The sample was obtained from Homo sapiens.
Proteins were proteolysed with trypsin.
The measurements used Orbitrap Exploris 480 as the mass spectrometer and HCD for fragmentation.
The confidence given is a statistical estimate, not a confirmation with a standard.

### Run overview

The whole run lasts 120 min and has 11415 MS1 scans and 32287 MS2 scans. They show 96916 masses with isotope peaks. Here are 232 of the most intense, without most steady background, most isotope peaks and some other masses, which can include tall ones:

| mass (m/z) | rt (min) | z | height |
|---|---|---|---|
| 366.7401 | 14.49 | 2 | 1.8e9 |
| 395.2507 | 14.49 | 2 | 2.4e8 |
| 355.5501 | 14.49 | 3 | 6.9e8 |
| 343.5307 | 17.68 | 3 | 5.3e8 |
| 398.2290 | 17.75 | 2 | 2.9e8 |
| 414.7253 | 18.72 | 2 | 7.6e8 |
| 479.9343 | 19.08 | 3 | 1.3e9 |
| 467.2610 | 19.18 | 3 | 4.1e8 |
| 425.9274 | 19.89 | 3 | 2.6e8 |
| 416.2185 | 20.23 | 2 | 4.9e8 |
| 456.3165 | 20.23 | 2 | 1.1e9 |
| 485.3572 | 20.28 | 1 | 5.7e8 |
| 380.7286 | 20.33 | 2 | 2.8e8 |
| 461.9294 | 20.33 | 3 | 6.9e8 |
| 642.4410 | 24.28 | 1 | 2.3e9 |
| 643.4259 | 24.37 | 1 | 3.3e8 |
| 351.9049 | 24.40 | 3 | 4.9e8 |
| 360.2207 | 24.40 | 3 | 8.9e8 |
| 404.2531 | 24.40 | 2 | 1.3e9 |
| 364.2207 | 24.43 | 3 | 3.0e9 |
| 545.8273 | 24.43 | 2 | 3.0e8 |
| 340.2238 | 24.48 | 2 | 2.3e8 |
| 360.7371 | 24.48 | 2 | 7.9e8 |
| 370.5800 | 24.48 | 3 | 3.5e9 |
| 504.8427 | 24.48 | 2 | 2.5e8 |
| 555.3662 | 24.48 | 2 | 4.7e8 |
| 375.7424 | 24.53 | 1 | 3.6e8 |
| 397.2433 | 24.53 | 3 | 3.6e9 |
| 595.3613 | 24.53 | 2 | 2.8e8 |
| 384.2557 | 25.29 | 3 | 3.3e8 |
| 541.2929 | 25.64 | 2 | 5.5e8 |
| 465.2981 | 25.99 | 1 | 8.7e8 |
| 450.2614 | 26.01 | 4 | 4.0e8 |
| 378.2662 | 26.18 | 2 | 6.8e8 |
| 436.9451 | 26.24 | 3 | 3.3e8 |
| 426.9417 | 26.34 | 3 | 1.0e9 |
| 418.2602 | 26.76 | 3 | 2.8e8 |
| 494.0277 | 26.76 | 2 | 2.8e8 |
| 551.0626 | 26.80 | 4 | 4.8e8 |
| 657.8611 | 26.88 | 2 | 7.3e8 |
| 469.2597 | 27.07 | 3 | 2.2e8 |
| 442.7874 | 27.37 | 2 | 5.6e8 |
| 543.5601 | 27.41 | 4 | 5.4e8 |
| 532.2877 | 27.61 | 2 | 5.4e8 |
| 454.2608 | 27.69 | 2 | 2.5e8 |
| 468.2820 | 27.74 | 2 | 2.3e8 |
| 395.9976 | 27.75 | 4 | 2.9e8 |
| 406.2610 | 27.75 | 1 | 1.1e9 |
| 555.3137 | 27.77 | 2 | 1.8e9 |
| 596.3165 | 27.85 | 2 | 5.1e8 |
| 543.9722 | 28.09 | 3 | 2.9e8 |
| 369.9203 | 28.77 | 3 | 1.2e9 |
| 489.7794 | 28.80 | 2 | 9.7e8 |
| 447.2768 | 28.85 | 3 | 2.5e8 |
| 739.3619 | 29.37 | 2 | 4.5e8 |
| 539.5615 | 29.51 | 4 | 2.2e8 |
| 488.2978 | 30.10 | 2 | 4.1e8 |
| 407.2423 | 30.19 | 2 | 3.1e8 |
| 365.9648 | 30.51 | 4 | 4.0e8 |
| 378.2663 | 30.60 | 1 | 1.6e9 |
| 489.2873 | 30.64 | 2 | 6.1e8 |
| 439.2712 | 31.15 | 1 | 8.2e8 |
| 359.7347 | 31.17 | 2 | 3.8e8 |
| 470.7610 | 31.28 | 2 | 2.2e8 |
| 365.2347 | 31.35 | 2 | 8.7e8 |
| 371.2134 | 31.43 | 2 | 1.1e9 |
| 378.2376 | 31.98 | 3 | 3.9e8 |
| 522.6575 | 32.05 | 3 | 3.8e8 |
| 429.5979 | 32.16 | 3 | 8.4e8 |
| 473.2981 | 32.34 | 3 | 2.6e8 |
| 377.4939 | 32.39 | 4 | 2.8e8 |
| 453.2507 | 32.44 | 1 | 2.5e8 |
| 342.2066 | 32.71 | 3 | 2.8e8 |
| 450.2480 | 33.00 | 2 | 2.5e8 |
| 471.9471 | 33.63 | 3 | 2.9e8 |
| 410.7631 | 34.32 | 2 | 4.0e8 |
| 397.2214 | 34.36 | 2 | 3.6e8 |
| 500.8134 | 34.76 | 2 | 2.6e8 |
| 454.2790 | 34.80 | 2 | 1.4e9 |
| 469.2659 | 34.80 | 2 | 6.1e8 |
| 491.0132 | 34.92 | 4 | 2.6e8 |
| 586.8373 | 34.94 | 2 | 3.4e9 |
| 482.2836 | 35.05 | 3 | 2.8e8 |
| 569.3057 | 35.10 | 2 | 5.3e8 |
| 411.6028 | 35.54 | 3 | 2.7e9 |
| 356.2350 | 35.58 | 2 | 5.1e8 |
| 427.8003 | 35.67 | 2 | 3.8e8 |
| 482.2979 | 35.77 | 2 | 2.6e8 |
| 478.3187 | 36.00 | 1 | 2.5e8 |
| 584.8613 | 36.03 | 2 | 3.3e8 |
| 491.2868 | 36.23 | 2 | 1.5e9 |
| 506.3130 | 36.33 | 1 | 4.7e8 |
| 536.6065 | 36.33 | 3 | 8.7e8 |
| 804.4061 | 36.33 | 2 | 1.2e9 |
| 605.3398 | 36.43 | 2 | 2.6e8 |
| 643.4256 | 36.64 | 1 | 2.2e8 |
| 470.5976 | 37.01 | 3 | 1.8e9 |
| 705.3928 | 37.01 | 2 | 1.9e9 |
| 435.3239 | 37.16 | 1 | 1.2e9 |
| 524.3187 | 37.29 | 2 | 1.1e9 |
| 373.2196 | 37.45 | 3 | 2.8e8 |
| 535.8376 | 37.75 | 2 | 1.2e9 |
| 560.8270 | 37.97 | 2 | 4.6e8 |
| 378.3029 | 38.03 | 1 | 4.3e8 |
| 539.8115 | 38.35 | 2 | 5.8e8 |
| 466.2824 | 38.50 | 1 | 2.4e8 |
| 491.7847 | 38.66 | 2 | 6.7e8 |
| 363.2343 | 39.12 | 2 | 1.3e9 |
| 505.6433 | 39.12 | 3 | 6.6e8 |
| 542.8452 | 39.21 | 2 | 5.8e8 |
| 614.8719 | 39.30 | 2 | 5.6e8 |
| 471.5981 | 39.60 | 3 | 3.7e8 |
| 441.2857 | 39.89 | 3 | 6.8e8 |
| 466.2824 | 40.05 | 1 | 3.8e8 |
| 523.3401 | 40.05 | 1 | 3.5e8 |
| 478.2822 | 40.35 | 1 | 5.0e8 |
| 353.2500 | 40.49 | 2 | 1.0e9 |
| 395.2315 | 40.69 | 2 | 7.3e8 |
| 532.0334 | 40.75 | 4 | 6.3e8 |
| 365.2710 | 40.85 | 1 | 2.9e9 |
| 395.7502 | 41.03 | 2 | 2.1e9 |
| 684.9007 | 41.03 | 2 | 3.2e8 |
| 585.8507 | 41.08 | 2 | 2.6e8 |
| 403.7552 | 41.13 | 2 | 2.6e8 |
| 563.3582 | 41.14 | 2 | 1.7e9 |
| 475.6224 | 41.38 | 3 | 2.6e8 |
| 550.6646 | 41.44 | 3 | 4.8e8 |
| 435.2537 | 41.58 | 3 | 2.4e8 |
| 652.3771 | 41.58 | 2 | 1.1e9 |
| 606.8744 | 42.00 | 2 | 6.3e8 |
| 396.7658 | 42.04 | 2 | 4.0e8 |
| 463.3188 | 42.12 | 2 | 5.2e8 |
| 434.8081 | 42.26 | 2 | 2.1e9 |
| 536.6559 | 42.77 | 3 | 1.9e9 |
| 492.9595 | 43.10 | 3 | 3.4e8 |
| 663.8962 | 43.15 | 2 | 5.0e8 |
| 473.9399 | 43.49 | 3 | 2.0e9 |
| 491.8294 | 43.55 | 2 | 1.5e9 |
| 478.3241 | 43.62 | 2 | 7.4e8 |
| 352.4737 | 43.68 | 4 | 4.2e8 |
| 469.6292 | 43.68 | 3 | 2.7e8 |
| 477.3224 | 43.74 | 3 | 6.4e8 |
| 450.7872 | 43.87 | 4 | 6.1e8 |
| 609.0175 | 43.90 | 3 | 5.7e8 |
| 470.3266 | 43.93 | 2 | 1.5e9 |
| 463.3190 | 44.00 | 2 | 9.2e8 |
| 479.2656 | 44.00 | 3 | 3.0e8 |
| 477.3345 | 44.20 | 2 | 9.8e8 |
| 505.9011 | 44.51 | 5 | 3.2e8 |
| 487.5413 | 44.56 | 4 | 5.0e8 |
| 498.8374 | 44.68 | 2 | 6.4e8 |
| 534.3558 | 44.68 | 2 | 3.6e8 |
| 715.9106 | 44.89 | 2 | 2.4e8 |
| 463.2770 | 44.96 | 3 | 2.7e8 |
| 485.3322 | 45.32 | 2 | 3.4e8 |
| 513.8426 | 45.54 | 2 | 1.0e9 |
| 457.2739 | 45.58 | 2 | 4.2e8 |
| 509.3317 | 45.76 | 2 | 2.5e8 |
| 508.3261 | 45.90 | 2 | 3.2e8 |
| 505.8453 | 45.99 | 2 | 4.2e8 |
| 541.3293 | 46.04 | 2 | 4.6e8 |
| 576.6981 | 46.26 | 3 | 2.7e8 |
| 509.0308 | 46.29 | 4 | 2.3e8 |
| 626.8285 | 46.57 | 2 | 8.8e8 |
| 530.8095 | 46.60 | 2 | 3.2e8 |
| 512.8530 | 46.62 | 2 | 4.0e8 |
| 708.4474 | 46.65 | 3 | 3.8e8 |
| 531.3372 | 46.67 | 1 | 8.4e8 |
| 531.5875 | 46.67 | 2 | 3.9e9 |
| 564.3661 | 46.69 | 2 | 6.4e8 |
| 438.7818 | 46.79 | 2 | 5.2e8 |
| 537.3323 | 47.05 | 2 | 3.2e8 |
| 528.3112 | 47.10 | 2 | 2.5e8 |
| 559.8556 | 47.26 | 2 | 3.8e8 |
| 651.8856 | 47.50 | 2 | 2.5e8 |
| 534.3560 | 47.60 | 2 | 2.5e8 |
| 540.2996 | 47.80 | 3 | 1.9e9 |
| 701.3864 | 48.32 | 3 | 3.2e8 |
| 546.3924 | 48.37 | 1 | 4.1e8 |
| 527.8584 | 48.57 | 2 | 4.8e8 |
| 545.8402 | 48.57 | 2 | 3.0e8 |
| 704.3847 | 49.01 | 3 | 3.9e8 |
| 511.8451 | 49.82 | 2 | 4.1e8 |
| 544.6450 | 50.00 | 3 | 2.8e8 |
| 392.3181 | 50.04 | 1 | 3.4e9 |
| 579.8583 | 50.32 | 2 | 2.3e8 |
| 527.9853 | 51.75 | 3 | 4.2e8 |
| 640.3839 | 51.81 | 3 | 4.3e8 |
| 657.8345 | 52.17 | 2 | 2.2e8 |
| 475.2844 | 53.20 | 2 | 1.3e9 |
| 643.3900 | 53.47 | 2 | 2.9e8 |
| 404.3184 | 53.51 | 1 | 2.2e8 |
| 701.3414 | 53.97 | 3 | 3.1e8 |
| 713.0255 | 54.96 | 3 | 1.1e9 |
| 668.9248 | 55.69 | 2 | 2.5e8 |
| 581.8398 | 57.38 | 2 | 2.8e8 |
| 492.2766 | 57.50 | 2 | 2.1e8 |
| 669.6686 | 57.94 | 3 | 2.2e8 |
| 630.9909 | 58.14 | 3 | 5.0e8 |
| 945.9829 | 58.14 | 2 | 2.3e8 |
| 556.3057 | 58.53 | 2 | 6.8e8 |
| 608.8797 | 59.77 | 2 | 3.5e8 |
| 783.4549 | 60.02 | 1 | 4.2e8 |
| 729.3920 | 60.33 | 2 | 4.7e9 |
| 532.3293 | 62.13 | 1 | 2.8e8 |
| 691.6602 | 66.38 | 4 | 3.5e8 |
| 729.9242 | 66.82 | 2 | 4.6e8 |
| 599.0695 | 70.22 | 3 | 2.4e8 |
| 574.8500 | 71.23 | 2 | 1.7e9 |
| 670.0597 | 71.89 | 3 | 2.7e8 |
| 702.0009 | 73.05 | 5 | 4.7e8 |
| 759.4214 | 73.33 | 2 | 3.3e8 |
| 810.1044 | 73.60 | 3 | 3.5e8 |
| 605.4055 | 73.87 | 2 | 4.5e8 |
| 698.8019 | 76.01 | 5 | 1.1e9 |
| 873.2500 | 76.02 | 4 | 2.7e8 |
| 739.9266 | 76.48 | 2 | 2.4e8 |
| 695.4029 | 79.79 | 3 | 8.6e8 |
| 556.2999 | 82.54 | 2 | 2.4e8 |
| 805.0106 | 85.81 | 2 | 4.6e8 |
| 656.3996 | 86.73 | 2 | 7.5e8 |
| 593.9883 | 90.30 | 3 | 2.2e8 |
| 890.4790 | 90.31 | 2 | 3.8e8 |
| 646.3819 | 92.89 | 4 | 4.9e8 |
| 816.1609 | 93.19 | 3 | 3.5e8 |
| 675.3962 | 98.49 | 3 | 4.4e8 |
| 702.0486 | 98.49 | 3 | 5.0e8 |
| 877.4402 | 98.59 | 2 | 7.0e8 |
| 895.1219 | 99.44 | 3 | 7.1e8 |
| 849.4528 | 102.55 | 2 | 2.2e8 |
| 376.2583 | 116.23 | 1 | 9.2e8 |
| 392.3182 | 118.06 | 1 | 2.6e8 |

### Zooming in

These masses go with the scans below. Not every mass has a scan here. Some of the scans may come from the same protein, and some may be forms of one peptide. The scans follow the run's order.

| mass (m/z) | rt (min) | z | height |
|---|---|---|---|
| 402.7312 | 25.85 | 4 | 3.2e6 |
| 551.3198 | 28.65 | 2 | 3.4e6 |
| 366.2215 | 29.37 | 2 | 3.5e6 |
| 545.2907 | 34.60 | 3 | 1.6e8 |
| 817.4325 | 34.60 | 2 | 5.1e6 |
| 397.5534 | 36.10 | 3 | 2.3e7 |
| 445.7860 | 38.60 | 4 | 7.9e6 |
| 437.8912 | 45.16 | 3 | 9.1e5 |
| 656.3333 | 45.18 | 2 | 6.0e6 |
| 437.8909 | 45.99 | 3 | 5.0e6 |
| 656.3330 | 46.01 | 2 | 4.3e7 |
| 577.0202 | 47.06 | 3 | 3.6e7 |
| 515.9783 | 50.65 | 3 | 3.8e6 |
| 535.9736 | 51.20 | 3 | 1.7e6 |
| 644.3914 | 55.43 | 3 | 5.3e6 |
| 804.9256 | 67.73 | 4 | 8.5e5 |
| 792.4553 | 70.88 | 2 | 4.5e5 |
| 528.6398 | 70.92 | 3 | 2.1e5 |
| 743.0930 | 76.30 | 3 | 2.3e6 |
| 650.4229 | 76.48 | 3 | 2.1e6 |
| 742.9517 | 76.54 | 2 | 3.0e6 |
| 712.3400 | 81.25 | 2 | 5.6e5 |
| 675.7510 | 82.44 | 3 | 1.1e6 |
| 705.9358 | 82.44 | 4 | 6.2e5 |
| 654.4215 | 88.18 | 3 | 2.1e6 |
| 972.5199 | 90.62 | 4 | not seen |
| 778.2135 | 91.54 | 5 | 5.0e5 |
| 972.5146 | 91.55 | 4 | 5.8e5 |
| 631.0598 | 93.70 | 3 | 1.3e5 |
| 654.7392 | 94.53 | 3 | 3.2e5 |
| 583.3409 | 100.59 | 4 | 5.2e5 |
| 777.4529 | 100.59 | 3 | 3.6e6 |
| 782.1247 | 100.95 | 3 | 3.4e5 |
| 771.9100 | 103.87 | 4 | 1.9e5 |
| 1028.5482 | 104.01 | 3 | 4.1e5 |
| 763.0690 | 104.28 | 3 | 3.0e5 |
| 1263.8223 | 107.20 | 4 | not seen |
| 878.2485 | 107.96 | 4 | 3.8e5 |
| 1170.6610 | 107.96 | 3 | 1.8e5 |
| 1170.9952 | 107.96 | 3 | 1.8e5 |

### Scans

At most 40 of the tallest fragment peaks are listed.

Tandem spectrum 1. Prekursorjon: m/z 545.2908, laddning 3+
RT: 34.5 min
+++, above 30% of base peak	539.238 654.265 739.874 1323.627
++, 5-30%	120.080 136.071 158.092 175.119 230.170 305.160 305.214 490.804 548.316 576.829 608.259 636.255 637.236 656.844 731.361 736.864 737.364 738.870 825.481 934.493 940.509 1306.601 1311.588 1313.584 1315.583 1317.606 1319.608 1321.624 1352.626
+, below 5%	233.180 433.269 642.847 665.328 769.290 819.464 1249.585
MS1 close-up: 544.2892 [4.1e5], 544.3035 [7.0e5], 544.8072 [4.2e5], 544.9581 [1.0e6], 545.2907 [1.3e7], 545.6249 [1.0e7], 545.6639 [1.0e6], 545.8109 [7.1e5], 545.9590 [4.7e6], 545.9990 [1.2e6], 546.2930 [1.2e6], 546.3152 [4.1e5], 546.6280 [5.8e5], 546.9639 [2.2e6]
Sequence: [TMTpro]-QK[TMTpro]DN[Deamidated]GC[Carbamidomethyl]FR
How sure: confident, 99%
Annotated peaks:
mz,ion
175.119,y1
539.238,y4
654.265,y5
769.290,y6
433.269,b1
490.804,b3 2+
548.316,b4 2+
576.829,b5 2+
656.844,b6 2+
158.092,y1-NH3
305.160,y2-NH3
637.236,y5-NH3
120.080,imm. F
305.214,tag ion

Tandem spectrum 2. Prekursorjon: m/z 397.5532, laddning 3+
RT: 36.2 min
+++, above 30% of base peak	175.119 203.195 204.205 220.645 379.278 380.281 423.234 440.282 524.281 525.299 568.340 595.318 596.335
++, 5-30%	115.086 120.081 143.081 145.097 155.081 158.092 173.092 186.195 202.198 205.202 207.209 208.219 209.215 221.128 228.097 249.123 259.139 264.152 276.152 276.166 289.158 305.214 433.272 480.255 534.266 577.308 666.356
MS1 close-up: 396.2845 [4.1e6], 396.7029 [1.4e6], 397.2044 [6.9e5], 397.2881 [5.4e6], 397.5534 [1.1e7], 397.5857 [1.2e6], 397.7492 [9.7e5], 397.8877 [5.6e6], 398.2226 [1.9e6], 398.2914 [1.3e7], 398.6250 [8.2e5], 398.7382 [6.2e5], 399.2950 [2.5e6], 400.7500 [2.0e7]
Sequence: [TMTpro]-YGAATFTR
How sure: confident, 99%
Annotated peaks:
mz,ion
175.119,y1
276.166,y2
423.234,y3
524.281,y4
595.318,y5
666.356,y6
525.299,b2
596.335,b3
158.092,y1-NH3
259.139,y2-NH3
577.308,y5-H2O
289.158,y5-H2O 2+
440.282,a1
568.340,a3
115.086,AA-CO internal
143.081,AA internal
145.097,AT-CO internal
155.081,AT-H2O internal
173.092,AT internal
221.128,TF-CO internal
249.123,TF internal
120.081,imm. F
305.214,tag ion

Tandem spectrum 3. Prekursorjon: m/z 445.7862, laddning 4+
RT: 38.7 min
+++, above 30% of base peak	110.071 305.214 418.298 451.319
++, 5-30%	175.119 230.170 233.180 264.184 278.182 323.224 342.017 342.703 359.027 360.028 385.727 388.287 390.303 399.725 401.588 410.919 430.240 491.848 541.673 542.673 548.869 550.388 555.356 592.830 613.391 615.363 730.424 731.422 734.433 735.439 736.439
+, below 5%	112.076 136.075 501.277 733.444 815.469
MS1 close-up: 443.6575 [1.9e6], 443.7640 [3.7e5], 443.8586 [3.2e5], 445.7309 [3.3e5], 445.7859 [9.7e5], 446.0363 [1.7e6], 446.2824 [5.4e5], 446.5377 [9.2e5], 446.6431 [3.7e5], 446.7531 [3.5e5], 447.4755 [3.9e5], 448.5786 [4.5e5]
Sequence: [TMTpro]-IHENK[TMTpro]VK[TMTpro]
How sure: confident, 99%
Annotated peaks:
mz,ion
451.319,y1
550.388,y2
491.848,y3 2+
548.869,y4 2+
613.391,y5 2+
418.298,b1
555.356,b2
278.182,b2 2+
342.703,b3 2+
399.725,b4 2+
410.919,b5 3+
390.303,a1
110.071,imm. H
305.214,tag ion

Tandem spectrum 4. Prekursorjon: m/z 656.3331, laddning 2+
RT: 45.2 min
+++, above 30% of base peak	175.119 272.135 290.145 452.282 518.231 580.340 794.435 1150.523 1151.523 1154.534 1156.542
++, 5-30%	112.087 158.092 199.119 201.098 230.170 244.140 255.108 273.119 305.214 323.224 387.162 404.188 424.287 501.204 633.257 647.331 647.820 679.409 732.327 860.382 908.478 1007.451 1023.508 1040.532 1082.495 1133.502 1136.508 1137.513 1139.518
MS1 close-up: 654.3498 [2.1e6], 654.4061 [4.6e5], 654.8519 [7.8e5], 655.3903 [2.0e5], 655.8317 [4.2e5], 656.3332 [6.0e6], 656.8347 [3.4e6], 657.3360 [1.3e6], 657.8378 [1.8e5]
Sequence: [TMTpro]-FQVDNNN[Deamidated]R
How sure: fairly confident, 90%
Could also be: [TMTpro]-FQVDNN[Deamidated]NR - doubtful, 5%
Annotated peaks for the leading candidate:
mz,ion
175.119,y1
290.145,y2
404.188,y3
518.231,y4
633.257,y5
732.327,y6
860.382,y7
452.282,b1
580.340,b2
679.409,b3
794.435,b4
908.478,b5
158.092,y1-NH3
272.135,y2-H2O
273.119,y2-NH3
387.162,y3-NH3
501.204,y4-NH3
424.287,a1
647.331,parent-H2O 2+
647.820,parent-NH3 2+
112.087,imm. R-NH3
305.214,tag ion

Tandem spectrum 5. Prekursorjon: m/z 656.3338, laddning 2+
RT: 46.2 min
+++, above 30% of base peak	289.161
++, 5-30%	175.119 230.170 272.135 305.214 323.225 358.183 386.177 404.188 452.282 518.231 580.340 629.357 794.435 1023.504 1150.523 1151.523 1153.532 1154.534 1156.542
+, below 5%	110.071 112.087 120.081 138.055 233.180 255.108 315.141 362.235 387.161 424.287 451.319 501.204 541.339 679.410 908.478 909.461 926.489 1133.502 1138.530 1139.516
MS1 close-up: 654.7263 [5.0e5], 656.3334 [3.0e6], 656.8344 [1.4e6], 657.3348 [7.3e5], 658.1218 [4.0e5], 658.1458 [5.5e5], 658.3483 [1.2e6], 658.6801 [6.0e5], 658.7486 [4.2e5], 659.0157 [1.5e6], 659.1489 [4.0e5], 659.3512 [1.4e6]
Same precursor as scan 4. A modification may sit on another residue here, which would move the fragments between the two sites. Shared peaks include that scan's b1, b2, b3, b4, b5, y1, y3 and y4.
Sequence: [TMTpro]-FQVDNN[Deamidated]NR
How sure: confident, 99%
Annotated peaks:
mz,ion
175.119,y1
289.161,y2
404.188,y3
518.231,y4
452.282,b1
580.340,b2
679.410,b3
794.435,b4
908.478,b5
1023.504,b6
272.135,y2-NH3
386.177,y3-H2O
387.161,y3-NH3
501.204,y4-NH3
424.287,a1
112.087,imm. R-NH3
120.081,imm. F
305.214,tag ion

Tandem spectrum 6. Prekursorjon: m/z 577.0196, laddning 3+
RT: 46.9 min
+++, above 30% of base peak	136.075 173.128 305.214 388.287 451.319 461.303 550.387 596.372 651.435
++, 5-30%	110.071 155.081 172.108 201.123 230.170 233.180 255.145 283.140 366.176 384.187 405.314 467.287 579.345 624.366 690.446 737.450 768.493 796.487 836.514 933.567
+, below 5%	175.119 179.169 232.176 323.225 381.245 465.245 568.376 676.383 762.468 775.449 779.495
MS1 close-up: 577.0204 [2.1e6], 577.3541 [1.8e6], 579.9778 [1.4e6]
Sequence: SIYK[TMTpro]PGQTVK[TMTpro]
How sure: confident, 99%
Annotated peaks:
mz,ion
451.319,y1
550.387,y2
651.435,y3
779.495,y4
836.514,y5
933.567,y6
467.287,y6 2+
201.123,b2
796.487,b4
762.468,y4-NH3
381.245,y4-H2O 2+
173.128,a2
768.493,a4
155.081,PG internal
283.140,PGQ internal
384.187,PGQT internal
568.376,YK[TMTpro]-CO internal
596.372,YK[TMTpro] internal
136.075,imm. Y
305.214,tag ion

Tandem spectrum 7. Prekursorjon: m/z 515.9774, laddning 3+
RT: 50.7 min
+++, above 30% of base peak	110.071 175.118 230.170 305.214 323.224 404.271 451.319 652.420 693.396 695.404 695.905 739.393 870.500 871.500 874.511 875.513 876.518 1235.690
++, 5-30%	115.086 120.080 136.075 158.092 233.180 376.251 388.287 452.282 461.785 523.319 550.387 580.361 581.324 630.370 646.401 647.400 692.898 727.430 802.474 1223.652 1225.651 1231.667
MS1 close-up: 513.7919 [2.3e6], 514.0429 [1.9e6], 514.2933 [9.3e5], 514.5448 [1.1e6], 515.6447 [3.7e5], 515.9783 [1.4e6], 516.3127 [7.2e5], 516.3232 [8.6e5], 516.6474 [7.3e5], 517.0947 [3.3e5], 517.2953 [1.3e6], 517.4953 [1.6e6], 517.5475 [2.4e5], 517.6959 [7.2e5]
Sequence: [TMTpro]-AFTN[Deamidated]SK[TMTpro]IR
How sure: confident, 99%
Annotated peaks:
mz,ion
175.118,y1
404.271,y4 2+
461.785,y5 2+
376.251,b1
523.319,b2
739.393,b4
158.092,y1-NH3
120.080,imm. F
305.214,tag ion

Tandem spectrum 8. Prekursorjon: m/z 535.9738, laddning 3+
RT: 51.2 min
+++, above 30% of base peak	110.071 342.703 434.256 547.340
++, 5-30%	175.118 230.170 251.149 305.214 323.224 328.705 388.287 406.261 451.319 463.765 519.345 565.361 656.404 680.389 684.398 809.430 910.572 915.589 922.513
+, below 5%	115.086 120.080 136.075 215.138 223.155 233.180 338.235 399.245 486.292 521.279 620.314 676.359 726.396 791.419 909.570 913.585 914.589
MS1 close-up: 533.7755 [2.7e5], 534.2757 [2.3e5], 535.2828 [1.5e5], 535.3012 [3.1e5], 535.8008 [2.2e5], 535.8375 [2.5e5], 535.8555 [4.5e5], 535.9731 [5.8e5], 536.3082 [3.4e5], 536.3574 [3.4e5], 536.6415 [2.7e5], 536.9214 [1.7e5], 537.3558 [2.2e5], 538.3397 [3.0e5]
Sequence: [TMTpro]-EIHLEN[Deamidated]NK[TMTpro]
How sure: confident, 99%
Annotated peaks:
mz,ion
451.319,y1
565.361,y2
680.389,y3
809.430,y4
922.513,y5
434.256,b1
547.340,b2
684.398,b3
342.703,b3 2+
399.245,b4 2+
463.765,b5 2+
521.279,b6 2+
791.419,y4-H2O
406.261,a1
519.345,a2
656.404,a3
223.155,IH-CO internal
251.149,IH internal
110.071,imm. H
305.214,tag ion

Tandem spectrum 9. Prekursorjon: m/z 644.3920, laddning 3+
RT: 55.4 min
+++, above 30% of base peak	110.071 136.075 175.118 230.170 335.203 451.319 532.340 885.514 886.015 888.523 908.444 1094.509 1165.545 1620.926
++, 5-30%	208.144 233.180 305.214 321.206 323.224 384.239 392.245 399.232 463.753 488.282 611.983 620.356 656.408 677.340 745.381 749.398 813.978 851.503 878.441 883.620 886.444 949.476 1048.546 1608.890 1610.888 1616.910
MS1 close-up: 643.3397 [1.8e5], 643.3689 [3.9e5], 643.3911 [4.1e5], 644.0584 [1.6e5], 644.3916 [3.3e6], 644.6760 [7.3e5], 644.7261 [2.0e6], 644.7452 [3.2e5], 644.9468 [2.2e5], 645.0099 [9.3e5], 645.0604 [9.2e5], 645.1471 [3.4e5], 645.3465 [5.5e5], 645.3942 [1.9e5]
Sequence: [TMTpro]-SLN[Deamidated]EEAVK[TMTpro]K[TMTpro]
How sure: fairly confident, 90%
Annotated peaks:
mz,ion
451.319,y1
883.620,y2
656.408,y6 2+
392.245,b1
620.356,b3
749.398,b4
878.441,b5
949.476,b6
1048.546,b7
305.214,tag ion

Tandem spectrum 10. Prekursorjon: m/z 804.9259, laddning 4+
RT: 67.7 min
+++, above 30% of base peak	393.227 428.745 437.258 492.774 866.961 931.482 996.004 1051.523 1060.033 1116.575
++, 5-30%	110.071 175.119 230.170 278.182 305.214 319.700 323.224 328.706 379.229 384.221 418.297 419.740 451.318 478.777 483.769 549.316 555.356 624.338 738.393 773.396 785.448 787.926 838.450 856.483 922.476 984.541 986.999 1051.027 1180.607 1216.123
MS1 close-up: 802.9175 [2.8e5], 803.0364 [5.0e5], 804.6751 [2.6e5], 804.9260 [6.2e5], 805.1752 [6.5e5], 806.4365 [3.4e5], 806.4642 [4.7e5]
Sequence: [TMTpro]-LHTEAQIQEEGTVVELTGRQSSEITR isolated at M+1
How sure: confident, 99%
Annotated peaks:
mz,ion
175.119,y1
624.338,y11 2+
738.393,y13 2+
787.926,y14 2+
838.450,y15 2+
866.961,y16 2+
931.482,y17 2+
996.004,y18 2+
1060.033,y19 2+
1116.575,y20 2+
1180.607,y21 2+
1216.123,y22 2+
418.297,b1
555.356,b2
278.182,b2 2+
328.706,b3 2+
785.448,b4
393.227,b4 2+
856.483,b5
428.745,b5 2+
984.541,b6
492.774,b6 2+
549.316,b7 2+
922.476,y17-H2O 2+
986.999,y18-H2O 2+
1051.027,y19-H2O 2+
1051.523,y19-NH3 2+
319.700,b3-H2O 2+
384.221,b4-H2O 2+
419.740,b5-H2O 2+
483.769,b6-H2O 2+
110.071,imm. H
305.214,tag ion

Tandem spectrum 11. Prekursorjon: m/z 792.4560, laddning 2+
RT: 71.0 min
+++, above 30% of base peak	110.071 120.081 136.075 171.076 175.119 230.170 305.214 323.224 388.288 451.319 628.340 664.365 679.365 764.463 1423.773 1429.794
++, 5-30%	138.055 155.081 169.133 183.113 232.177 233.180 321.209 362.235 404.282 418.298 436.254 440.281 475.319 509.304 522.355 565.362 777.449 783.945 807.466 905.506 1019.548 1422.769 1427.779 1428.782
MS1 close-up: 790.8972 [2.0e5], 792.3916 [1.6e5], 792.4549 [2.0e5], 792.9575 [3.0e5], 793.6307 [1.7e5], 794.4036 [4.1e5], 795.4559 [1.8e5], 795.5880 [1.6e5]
Sequence: [TMTpro]-MLDLQNNK[TMTpro]
How sure: confident, 99%
Annotated peaks:
mz,ion
451.319,y1
565.362,y2
807.466,y4
436.254,b1
664.365,b3
777.449,b4
905.506,b5
1019.548,b6
783.945,parent-NH3 2+
305.214,tag ion

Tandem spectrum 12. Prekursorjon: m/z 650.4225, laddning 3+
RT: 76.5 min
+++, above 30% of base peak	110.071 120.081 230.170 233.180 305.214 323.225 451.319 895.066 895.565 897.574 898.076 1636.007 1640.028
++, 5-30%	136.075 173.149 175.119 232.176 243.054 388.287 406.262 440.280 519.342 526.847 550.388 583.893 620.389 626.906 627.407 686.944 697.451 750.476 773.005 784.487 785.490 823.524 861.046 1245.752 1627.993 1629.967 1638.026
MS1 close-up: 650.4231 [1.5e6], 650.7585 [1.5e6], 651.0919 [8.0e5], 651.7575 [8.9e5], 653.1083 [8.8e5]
Sequence: [TMTpro]-TITK[TMTpro]LSFVK[TMTpro]
How sure: confident, 99%
Annotated peaks:
mz,ion
451.319,y1
550.388,y2
697.451,y3
784.487,y4
897.574,y5
406.262,b1
519.342,b2
620.389,b3
526.847,b4 2+
626.906,b6 2+
440.280,y5-H2O 2+
120.081,imm. F
305.214,tag ion
627.407,b6 2+ 13C

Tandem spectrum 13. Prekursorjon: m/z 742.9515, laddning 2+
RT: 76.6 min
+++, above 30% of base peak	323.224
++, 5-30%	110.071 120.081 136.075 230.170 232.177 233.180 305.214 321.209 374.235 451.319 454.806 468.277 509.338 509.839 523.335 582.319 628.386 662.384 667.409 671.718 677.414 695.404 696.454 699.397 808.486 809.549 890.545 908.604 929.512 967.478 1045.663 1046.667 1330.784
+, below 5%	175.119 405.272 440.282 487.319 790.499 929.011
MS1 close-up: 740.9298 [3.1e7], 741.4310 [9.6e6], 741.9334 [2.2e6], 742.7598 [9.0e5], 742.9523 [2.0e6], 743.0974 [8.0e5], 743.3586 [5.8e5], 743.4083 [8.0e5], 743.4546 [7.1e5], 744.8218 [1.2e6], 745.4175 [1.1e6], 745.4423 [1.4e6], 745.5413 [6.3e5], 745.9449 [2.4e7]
Sequence: [TMTpro]-YNLLPEK[TMTpro]
How sure: tentative, 45%
Could also be: [TMTpro]-YNILPEK[TMTpro] - tentative, 45%
Annotated peaks for the leading candidate:
mz,ion
451.319,y1
677.414,y3
790.499,y4
468.277,b1
582.319,b2
695.404,b3
808.486,b4
440.282,a1
667.409,a3
136.075,imm. Y
305.214,tag ion

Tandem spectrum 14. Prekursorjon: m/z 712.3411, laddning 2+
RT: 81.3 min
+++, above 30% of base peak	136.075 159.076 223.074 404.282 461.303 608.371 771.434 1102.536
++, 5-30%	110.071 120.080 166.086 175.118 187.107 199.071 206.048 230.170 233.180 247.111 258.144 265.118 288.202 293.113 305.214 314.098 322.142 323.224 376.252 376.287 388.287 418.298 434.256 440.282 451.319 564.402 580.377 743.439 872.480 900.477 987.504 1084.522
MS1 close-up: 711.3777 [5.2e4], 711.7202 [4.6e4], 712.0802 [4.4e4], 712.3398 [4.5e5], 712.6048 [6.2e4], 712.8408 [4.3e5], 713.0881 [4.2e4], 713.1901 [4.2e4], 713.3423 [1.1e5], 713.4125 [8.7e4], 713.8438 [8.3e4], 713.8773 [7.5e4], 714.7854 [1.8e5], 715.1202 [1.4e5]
Sequence: [TMTpro]-VGFYESDVM[Oxidation]G
How sure: confident, 99%
Annotated peaks:
mz,ion
223.074,y2
322.142,y3
404.282,b1
461.303,b2
608.371,b3
771.434,b4
900.477,b5
987.504,b6
1102.536,b7
159.076,y2-CH4SO
258.144,y3-CH4SO
1084.522,b7-H2O
376.287,a1
580.377,a3
743.439,a4
872.480,a5
247.111,VM[Oxidation] internal
265.118,YE-CO internal
293.113,YE internal
120.080,imm. F
136.075,imm. Y
305.214,tag ion

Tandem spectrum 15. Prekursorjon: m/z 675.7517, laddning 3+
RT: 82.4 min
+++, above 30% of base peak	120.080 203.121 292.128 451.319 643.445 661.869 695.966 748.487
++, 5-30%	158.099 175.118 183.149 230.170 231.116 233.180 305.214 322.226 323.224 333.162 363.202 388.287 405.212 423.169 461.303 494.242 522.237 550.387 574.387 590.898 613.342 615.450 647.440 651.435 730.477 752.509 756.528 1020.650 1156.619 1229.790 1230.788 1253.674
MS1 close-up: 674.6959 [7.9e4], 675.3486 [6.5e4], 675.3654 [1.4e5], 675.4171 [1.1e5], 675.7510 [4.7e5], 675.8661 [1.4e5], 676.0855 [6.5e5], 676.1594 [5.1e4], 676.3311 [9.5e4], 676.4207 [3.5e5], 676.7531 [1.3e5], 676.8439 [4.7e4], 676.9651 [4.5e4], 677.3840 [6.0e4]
Sequence: MVSGFIPLK[TMTpro]PTVK[TMTpro]
How sure: confident, 99%
Annotated peaks:
mz,ion
451.319,y1
550.387,y2
651.435,y3
748.487,y4
590.898,y5 2+
647.440,y6 2+
695.966,y7 2+
752.509,y8 2+
231.116,b2
522.237,b5
730.477,y4-H2O
203.121,a2
494.242,a5
292.128,SGF internal
405.212,SGFI internal
643.445,PLK[TMTpro] internal
756.528,IPLK[TMTpro] internal
120.080,imm. F
305.214,tag ion

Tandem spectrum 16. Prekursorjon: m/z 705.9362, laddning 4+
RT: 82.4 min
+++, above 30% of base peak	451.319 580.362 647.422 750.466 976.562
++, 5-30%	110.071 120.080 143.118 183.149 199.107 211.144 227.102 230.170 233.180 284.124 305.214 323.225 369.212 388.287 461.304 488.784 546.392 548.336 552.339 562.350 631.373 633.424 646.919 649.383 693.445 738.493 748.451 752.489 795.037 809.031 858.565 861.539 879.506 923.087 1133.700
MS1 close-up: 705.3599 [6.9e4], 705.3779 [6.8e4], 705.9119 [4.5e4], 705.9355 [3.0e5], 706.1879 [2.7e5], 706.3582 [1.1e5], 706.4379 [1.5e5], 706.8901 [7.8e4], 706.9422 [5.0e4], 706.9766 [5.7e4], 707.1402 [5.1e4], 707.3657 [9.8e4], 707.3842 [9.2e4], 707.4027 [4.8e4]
Sequence: K[TMTpro]DTVIK[TMTpro]PLLVEPEGLEK[TMTpro]
How sure: fairly confident, 90%
Could also be: [TMTpro]-KDTVIK[TMTpro]PLLVEPEGLEK[TMTpro] - doubtful, 10%
Annotated peaks for the leading candidate:
mz,ion
451.319,y1
580.362,y2
693.445,y3
750.466,y4
879.506,y5
976.562,y6
488.784,y6 2+
548.336,b2
649.383,b3
748.451,b4
861.539,b5
647.422,b6 2+
752.489,b8 2+
809.031,b9 2+
858.565,b10 2+
923.087,b11 2+
562.350,y2-H2O
631.373,b3-H2O
183.149,PL-CO internal
199.107,EP-CO internal
211.144,PL internal
227.102,EP internal
284.124,PEG internal
546.392,IK[TMTpro] internal
552.339,PLLVE internal
305.214,tag ion

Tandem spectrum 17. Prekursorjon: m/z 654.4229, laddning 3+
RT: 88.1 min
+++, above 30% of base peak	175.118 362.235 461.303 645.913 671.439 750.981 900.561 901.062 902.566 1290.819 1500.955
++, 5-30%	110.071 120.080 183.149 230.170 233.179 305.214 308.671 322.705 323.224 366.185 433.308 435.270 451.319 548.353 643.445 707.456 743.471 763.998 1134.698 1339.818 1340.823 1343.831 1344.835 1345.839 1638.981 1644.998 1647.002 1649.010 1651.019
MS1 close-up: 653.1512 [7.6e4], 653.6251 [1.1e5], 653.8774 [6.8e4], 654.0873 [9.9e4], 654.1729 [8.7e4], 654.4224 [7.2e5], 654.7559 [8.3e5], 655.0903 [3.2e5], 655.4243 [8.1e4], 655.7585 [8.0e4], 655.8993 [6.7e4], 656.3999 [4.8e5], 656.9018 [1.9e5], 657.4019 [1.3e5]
Sequence: [TMTpro]-GVPIPNK[TMTpro]VIFIR
How sure: confident, 99%
Annotated peaks:
mz,ion
175.118,y1
435.270,y3
548.353,y4
1290.819,y8
645.913,y8 2+
1500.955,y10
750.981,y10 2+
362.235,b1
461.303,b2
671.439,b4
707.456,b8 2+
763.998,b9 2+
433.308,a2
643.445,a4
743.471,PNK[TMTpro]V internal
120.080,imm. F
305.214,tag ion

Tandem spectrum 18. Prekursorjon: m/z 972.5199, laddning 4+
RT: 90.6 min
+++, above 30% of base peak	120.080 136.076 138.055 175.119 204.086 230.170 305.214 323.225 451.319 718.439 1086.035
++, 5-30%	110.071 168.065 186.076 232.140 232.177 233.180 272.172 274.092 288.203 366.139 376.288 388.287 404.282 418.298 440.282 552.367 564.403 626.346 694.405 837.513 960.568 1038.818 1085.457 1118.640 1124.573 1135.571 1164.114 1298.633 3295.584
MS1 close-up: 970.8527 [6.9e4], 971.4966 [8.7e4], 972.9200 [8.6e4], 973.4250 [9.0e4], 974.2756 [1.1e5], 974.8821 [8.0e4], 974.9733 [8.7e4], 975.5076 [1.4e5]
Sequence: [TMTpro]-VSVQLEASPAFLAVPVEK[TMTpro]EQAPHC[Carbamidomethyl]IC[Carbamidomethyl]AN[Deamidated]GR
How sure: fairly confident, 90%
Annotated peaks:
mz,ion
175.119,y1
232.140,y2
1085.457,y9
1086.035,y16 2+
1135.571,y17 2+
404.282,b1
718.439,b4
960.568,b6
1118.640,b8
376.288,a1
110.071,imm. H
120.080,imm. F
305.214,tag ion

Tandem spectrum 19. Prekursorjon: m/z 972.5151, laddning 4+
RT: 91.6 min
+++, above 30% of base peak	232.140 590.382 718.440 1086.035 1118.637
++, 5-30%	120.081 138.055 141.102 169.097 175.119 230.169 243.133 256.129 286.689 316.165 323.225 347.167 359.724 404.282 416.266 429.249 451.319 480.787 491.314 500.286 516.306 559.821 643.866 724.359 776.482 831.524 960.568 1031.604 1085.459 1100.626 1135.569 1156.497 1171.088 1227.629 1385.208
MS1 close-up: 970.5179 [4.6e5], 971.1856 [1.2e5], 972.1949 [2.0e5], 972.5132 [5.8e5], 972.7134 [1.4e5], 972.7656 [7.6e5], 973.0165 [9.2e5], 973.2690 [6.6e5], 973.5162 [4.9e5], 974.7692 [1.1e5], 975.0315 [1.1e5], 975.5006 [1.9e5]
The same precursor as scan 18. Shared peaks include scan 18's b4, b6, b8, y1, y2, y9, y16 2+ and y17 2+.
Sequence: [TMTpro]-VSVQLEASPAFLAVPVEK[TMTpro]EQAPHC[Carbamidomethyl]IC[Carbamidomethyl]AN[Deamidated]GR
How sure: confident, 99%
Annotated peaks:
mz,ion
175.119,y1
232.140,y2
347.167,y3
1085.459,y9
1156.497,y10
1086.035,y16 2+
724.359,y16 3+
1135.569,y17 2+
1171.088,y18 2+
1227.629,y19 2+
1385.208,y22 2+
404.282,b1
491.314,b2
590.382,b3
718.440,b4
831.524,b5
960.568,b6
1031.604,b7
1118.637,b8
1100.626,b8-H2O
141.102,PA-CO internal
169.097,PA internal
243.133,LE internal
256.129,ASP internal
316.165,PAF internal
429.249,PAFL internal
500.286,PAFLA internal
120.081,imm. F

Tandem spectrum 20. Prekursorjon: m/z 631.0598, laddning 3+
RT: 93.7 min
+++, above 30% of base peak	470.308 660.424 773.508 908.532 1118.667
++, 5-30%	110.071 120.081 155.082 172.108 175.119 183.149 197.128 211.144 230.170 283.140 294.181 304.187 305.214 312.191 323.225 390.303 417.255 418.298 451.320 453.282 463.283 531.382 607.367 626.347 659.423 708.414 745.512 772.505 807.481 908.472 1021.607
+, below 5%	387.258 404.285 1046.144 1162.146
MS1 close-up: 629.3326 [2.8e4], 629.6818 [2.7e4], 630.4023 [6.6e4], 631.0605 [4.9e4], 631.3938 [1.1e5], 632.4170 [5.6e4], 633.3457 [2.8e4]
Sequence: [TMTpro]-LLEIPLTVTHPVVR
How sure: confident, 99%
Annotated peaks:
mz,ion
175.119,y1
470.308,y4
607.367,y5
304.187,y5 2+
708.414,y6
807.481,y7
908.532,y8
1021.607,y9
1118.667,y10
418.298,b1
531.382,b2
660.424,b3
773.508,b4
453.282,y4-NH3
390.303,a1
745.512,a4
183.149,IP-CO internal
197.128,PV internal
211.144,IP internal
294.181,PLT-H2O internal
312.191,PLT internal
110.071,imm. H
305.214,tag ion

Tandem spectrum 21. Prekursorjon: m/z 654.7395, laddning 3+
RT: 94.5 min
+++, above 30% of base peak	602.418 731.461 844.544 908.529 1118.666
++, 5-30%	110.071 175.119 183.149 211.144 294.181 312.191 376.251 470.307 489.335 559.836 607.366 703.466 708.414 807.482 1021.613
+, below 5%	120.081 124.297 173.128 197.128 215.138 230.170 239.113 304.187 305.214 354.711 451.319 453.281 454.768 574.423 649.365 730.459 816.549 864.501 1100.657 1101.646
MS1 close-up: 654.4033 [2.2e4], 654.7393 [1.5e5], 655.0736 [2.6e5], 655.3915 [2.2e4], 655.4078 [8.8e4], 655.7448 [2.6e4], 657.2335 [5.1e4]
Compared with scan 20, this peptide measures about 71.04 Da heavier. Recurring here: scan 20's y4, y5, y5 2+, y6, y7, y8, y9 and y10. Shifted by that mass: scan 20's b1 to 489.335 (b2 here), b2 to 602.418 (b3 here), b3 to 731.461 (b4 here), b4 to 844.544 (b5 here).
Sequence: [TMTpro]-ALLEIPLTVTHPVVR
How sure: confident, 99%
Annotated peaks:
mz,ion
175.119,y1
470.307,y4
607.366,y5
304.187,y5 2+
708.414,y6
354.711,y6 2+
807.482,y7
908.529,y8
454.768,y8 2+
1021.613,y9
1118.666,y10
559.836,y10 2+
376.251,b1
489.335,b2
602.418,b3
731.461,b4
844.544,b5
453.281,y4-NH3
1100.657,y10-H2O
1101.646,y10-NH3
574.423,a3
703.466,a4
816.549,a5
183.149,IP-CO internal
197.128,PV internal
211.144,IP internal
215.138,LT internal
239.113,TH internal
294.181,PLT-H2O internal
312.191,PLT internal
649.365,PLTVTH internal
110.071,imm. H
305.214,tag ion

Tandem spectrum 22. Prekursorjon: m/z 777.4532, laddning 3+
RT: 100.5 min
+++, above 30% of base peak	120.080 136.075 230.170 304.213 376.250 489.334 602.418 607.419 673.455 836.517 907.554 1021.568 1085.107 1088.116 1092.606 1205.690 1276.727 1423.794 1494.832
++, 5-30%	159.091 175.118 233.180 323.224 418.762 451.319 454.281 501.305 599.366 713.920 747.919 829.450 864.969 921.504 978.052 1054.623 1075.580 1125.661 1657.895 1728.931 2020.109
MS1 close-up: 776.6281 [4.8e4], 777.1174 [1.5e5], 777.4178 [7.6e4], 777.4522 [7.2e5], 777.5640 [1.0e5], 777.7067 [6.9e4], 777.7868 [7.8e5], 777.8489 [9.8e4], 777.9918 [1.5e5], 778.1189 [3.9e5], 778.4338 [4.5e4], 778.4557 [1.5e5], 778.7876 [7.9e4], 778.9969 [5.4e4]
Sequence: [TMTpro]-ALLAYAFALAGNQDK[TMTpro]R
How sure: confident, 99%
Annotated peaks:
mz,ion
175.118,y1
607.419,y2
304.213,y2 2+
1021.568,y6
1092.606,y7
1205.690,y8
1276.727,y9
1423.794,y10
1494.832,y11
747.919,y11 2+
1657.895,y12
829.450,y12 2+
1728.931,y13
864.969,y13 2+
921.504,y14 2+
978.052,y15 2+
376.250,b1
489.334,b2
602.418,b3
673.455,b4
836.517,b5
907.554,b6
1054.623,b7
1125.661,b8
1075.580,y7-NH3
120.080,imm. F
136.075,imm. Y

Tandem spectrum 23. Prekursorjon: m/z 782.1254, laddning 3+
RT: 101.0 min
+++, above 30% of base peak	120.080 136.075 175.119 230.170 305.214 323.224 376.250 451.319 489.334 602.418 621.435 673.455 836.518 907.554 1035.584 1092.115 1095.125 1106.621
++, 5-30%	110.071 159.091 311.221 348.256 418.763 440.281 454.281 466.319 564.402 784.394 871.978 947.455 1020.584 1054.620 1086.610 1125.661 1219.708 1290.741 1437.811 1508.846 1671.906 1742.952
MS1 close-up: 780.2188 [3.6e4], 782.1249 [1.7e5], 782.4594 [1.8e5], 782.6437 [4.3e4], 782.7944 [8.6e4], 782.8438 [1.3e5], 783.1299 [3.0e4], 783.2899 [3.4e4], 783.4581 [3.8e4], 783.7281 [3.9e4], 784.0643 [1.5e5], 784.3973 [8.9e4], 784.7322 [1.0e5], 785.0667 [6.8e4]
Compared with scan 22, the neutral mass is about 14.02 Da heavier. The peaks in common include that scan's b1, b2, b3, b4, b5, b6, b7 and b8. Moved by the same mass, divided by the ion's charge: scan 22's y2 to 621.435, y2 2+ to 311.221, y6 to 1035.584, y7 to 1106.621, y8 to 1219.708.
Sequence: [TMTpro]-ALLAYAFALAGNQDK[TMTpro]R[Methyl]
How sure: leaning, 75%
Could also be: [TMTpro]-ALLAYAFALAGNQD[Methyl]K[TMTpro]R - doubtful, 15%
Annotated peaks for the leading candidate:
mz,ion
621.435,y2
311.221,y2 2+
1035.584,y6
1106.621,y7
1219.708,y8
1290.741,y9
1437.811,y10
1508.846,y11
1671.906,y12
1742.952,y13
871.978,y13 2+
376.250,b1
489.334,b2
602.418,b3
673.455,b4
836.518,b5
907.554,b6
1054.620,b7
1125.661,b8
348.256,a1
120.080,imm. F
136.075,imm. Y
305.214,tag ion

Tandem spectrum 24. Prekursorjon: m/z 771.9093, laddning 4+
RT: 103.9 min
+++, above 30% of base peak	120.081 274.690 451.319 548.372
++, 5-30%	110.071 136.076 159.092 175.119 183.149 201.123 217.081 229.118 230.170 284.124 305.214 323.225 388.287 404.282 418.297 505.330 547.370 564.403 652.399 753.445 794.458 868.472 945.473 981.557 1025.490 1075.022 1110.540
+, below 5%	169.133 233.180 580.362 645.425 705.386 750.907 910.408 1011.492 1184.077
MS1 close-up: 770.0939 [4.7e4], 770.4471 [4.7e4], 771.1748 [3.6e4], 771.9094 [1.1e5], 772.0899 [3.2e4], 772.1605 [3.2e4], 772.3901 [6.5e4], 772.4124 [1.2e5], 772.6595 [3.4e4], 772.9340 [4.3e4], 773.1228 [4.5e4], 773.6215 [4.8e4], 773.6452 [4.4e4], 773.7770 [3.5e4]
Sequence: [TMTpro]-SLFTDLEAEN[Deamidated]DVLHC[Carbamidomethyl]VAFAVPK[TMTpro]
How sure: fairly confident, 90%
Annotated peaks:
mz,ion
451.319,y1
548.372,y2
274.690,y2 2+
505.330,b2
652.399,b3
753.445,b4
868.472,b5
981.557,b6
945.473,b14 2+
1025.490,b15 2+
1075.022,b16 2+
1110.540,b17 2+
1184.077,b18 2+
201.123,DL-CO internal
217.081,TD internal
229.118,DL internal
110.071,imm. H
120.081,imm. F
305.214,tag ion

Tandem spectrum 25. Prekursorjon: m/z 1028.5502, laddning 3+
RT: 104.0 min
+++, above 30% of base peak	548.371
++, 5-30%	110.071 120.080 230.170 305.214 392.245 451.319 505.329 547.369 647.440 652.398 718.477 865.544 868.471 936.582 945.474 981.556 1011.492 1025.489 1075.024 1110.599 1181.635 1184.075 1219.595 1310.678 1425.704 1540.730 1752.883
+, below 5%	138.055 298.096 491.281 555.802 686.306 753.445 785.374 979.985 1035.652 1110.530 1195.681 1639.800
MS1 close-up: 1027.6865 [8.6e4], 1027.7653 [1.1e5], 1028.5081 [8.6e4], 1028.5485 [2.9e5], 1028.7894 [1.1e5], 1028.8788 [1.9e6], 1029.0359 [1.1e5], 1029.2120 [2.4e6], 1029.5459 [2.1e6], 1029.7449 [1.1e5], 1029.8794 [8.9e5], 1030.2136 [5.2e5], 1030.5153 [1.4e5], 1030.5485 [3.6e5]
Relative to scan 24, the neutral mass is about 0.98 Da lighter. Shared peaks include scan 24's b2, b3, b4, b5, b6, y1 and y2.
Sequence: [TMTpro]-SLFTDLEAENDVLHC[Carbamidomethyl]VAFAVPK[TMTpro]
How sure: confident, 99%
Annotated peaks:
mz,ion
451.319,y1
548.371,y2
647.440,y3
718.477,y4
865.544,y5
936.582,y6
1035.652,y7
1195.681,y8
392.245,b1
505.329,b2
652.398,b3
753.445,b4
868.471,b5
981.556,b6
1110.599,b7
1181.635,b8
1310.678,b9
298.096,HC[Carbamidomethyl] internal
110.071,imm. H
120.080,imm. F
305.214,tag ion

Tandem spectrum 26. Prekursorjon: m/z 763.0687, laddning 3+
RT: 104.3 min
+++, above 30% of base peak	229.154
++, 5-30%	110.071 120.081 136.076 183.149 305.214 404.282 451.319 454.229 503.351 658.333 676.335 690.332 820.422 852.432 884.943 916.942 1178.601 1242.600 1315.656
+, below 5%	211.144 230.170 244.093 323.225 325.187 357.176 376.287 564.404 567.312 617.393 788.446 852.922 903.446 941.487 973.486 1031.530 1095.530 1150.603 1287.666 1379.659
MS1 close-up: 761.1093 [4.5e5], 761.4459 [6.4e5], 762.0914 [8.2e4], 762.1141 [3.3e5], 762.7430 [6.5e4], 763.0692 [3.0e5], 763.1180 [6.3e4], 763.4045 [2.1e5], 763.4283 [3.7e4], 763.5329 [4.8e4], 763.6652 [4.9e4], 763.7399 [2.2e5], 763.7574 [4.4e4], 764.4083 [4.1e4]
Sequence: [TMTpro]-VVSM[Oxidation]DENFHPLNELIPL
How sure: confident, 99%
Annotated peaks:
mz,ion
229.154,y2
404.282,b1
503.351,b2
1095.530,b7
1242.600,b8
1379.659,b9
690.332,b9 2+
916.942,b13 2+
973.486,b14 2+
211.144,y2-H2O
788.446,b5-CH4SO
1031.530,b7-CH4SO
1178.601,b8-CH4SO
1315.656,b9-CH4SO
376.287,a1
244.093,EN internal
325.187,PLN internal
357.176,LNE internal
454.229,PLNE internal
567.312,PLNEL internal
110.071,imm. H
120.081,imm. F
305.214,tag ion

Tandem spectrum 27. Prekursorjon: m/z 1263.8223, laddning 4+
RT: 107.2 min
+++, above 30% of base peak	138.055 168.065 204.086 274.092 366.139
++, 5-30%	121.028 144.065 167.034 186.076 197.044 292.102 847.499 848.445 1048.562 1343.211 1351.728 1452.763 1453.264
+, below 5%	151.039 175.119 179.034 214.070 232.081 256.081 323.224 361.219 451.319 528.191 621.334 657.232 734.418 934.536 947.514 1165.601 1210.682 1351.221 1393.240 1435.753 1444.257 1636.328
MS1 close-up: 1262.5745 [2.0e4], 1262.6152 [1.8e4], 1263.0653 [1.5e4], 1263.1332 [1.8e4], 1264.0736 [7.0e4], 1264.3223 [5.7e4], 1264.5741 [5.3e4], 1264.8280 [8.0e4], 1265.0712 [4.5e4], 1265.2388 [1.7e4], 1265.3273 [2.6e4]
Sequence: [TMTpro]-GC[Carbamidomethyl]VLLSYLNETVTVSASLESVR plus an N-glycan near 2351 Da; its composition is open
How sure: fairly confident, 90%
Annotated peaks:
mz,ion
175.119,y1
361.219,y3
848.445,y8
947.514,y9
1048.562,y10
621.334,b3
734.418,b4
847.499,b5
934.536,b6
1210.682,b8
1435.753,b10-H2O
138.055,HexNAc fragment
144.065,HexNAc fragment
168.065,HexNAc-2H2O
186.076,HexNAc-H2O
204.086,HexNAc
366.139,HexHexNAc
528.191,Hex2HexNAc
1351.221,Y0 2+
1452.763,Y1 2+
1351.728,Y0 2+ 13C
1453.264,Y1 2+ 13C

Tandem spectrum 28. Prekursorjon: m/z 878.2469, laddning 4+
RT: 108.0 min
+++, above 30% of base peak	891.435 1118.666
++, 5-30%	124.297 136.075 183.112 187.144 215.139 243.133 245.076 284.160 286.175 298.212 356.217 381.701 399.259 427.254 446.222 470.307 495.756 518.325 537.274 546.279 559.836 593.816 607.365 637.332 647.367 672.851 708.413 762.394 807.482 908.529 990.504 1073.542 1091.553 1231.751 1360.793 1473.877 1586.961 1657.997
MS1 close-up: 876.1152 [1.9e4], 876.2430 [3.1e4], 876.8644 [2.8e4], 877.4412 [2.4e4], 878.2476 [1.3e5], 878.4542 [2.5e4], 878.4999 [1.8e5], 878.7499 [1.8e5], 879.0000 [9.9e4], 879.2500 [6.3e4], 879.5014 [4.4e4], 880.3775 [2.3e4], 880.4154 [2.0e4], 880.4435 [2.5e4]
Compared with scan 21, this peptide measures about 1547.76 Da heavier. The peaks in common include scan 21's y4, y5, y6, y7, y8, y10 and y10 2+.
Sequence: [TMTpro]-GGVEDEVTLSAYITIALLEIPLTVTHPVVR
How sure: confident, 99%
Annotated peaks:
mz,ion
470.307,y4
607.365,y5
708.413,y6
807.482,y7
908.529,y8
1118.666,y10
559.836,y10 2+
1231.751,y11
1360.793,y12
1473.877,y13
1586.961,y14
1657.997,y15
518.325,b3
647.367,b4
762.394,b5
891.435,b6
990.504,b7
1091.553,b8
1073.542,b8-H2O
187.144,TL-CO internal
215.139,TL internal
243.133,LE internal
245.076,ED internal
286.175,TIA internal
298.212,IAL internal
356.217,LLE internal
399.259,ITIA internal
427.254,ALLE internal
136.075,imm. Y

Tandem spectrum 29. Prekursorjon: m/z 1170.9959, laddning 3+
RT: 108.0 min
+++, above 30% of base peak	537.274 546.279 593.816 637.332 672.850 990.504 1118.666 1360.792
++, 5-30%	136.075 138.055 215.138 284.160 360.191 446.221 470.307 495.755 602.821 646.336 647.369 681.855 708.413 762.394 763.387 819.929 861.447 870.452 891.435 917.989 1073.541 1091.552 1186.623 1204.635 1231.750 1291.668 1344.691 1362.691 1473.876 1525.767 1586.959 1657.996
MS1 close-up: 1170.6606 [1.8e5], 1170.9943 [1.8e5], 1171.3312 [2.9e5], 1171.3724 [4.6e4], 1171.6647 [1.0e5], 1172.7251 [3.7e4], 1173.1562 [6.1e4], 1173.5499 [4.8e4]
Sequence: [TMTpro]-GGVEDEVTLSAYITIALLEIPLTVTHPVVR isolated at M+1
How sure: confident, 99%
Annotated peaks:
mz,ion
470.307,y4
708.413,y6
1118.666,y10
1231.750,y11
1360.792,y12
1473.876,y13
1586.959,y14
1657.996,y15
647.369,b4
762.394,b5
891.435,b6
990.504,b7
1091.552,b8
1204.635,b9
1291.668,b10
1525.767,b12
1073.541,b8-H2O
1186.623,b9-H2O
1344.691,b11-H2O
215.138,TL internal
136.075,imm. Y

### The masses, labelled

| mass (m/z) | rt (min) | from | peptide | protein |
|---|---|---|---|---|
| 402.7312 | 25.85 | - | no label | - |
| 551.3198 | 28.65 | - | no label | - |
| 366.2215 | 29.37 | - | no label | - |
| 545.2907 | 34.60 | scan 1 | [TMTpro]-QK[TMTpro]DN[Deamidated]GC[Carbamidomethyl]FR | A2M (or a close relative) |
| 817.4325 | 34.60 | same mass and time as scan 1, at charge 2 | [TMTpro]-QK[TMTpro]DN[Deamidated]GC[Carbamidomethyl]FR | A2M (or a close relative) |
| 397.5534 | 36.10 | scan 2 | [TMTpro]-YGAATFTR | A2M (or a close relative) |
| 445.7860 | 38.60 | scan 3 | [TMTpro]-IHENK[TMTpro]VK[TMTpro] | ASPN |
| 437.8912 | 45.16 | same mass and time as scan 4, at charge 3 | [TMTpro]-FQVDNNN[Deamidated]R (site uncertain) | A2M |
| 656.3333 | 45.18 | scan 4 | [TMTpro]-FQVDNNN[Deamidated]R (site uncertain) | A2M |
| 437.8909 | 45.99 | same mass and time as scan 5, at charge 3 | [TMTpro]-FQVDNN[Deamidated]NR | A2M |
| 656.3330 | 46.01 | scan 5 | [TMTpro]-FQVDNN[Deamidated]NR | A2M |
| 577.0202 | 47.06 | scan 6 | SIYK[TMTpro]PGQTVK[TMTpro] | A2M |
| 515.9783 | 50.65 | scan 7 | [TMTpro]-AFTN[Deamidated]SK[TMTpro]IR | A2M |
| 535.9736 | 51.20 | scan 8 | [TMTpro]-EIHLEN[Deamidated]NK[TMTpro] | ASPN |
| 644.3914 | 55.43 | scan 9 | [TMTpro]-SLN[Deamidated]EEAVK[TMTpro]K[TMTpro] | A2M |
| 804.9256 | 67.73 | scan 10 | [TMTpro]-LHTEAQIQEEGTVVELTGRQSSEITR isolated at M+1 | A2M |
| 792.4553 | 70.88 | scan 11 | [TMTpro]-MLDLQNNK[TMTpro] | ASPN |
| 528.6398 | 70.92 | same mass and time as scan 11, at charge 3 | [TMTpro]-MLDLQNNK[TMTpro] | ASPN |
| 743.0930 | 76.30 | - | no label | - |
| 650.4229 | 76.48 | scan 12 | [TMTpro]-TITK[TMTpro]LSFVK[TMTpro] | A2M |
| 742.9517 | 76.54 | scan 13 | [TMTpro]-YNLLPEK[TMTpro] (I or L uncertain) | A2M (or a close relative) |
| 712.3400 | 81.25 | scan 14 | [TMTpro]-VGFYESDVM[Oxidation]G | A2M |
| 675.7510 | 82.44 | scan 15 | MVSGFIPLK[TMTpro]PTVK[TMTpro] | A2M (or a close relative) |
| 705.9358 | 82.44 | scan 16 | K[TMTpro]DTVIK[TMTpro]PLLVEPEGLEK[TMTpro] (site uncertain) | A2M |
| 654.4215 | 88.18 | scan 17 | [TMTpro]-GVPIPNK[TMTpro]VIFIR | A2M |
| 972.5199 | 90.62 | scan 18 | [TMTpro]-VSVQLEASPAFLAVPVEK[TMTpro]EQAPHC[Carbamidomethyl]IC[Carbamidomethyl]AN[Deamidated]GR | A2M |
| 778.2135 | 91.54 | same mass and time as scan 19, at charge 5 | [TMTpro]-VSVQLEASPAFLAVPVEK[TMTpro]EQAPHC[Carbamidomethyl]IC[Carbamidomethyl]AN[Deamidated]GR | A2M |
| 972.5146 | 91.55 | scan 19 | [TMTpro]-VSVQLEASPAFLAVPVEK[TMTpro]EQAPHC[Carbamidomethyl]IC[Carbamidomethyl]AN[Deamidated]GR | A2M |
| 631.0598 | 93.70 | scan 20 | [TMTpro]-LLEIPLTVTHPVVR | A2M |
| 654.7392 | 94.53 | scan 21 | [TMTpro]-ALLEIPLTVTHPVVR | A2M |
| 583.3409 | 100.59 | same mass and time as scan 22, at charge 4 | [TMTpro]-ALLAYAFALAGNQDK[TMTpro]R | A2M |
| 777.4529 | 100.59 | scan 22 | [TMTpro]-ALLAYAFALAGNQDK[TMTpro]R | A2M |
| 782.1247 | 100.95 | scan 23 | [TMTpro]-ALLAYAFALAGNQDK[TMTpro]R[Methyl] (site uncertain) | A2M |
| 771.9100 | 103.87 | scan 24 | [TMTpro]-SLFTDLEAEN[Deamidated]DVLHC[Carbamidomethyl]VAFAVPK[TMTpro] | A2M |
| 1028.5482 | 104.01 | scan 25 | [TMTpro]-SLFTDLEAENDVLHC[Carbamidomethyl]VAFAVPK[TMTpro] | A2M |
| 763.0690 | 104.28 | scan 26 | [TMTpro]-VVSM[Oxidation]DENFHPLNELIPL | A2M |
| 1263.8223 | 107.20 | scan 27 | [TMTpro]-GC[Carbamidomethyl]VLLSYLNETVTVSASLESVR carrying about 2351 Da of N-glycan of unsettled composition | A2M |
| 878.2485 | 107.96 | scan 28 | [TMTpro]-GGVEDEVTLSAYITIALLEIPLTVTHPVVR | A2M |
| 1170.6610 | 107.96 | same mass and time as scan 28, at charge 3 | [TMTpro]-GGVEDEVTLSAYITIALLEIPLTVTHPVVR | A2M |
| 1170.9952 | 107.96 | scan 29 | [TMTpro]-GGVEDEVTLSAYITIALLEIPLTVTHPVVR isolated at M+1 | A2M |

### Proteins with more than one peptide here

- Scans 1, 2, 4, 5, 6, 7, 9, 10, 12, 13, 14, 15, 16, 17, 18, 19, 20, 21, 22, 23, 24, 25, 26, 27, 28 and 29: 21 peptides of Alpha-2-macroglobulin (A2M, P01023). These scans cover residues 47-68, 72-93, 136-145, 148-164, 320-354, 376-387, 619-625, 677-684, 705-714, 824-853, 896-912, 1074-1081, 1093-1122, 1148-1163, 1169-1177, 1264-1271, 1290-1297 and 1385-1397 of its 1474 residues. 4 of the peptides could also come from a close relative.
- Scans 3, 8 and 11: 3 peptides of Asporin (ASPN, Q9BXN1). These scans cover residues 106-113, 178-184 and 293-300 of its 380 residues.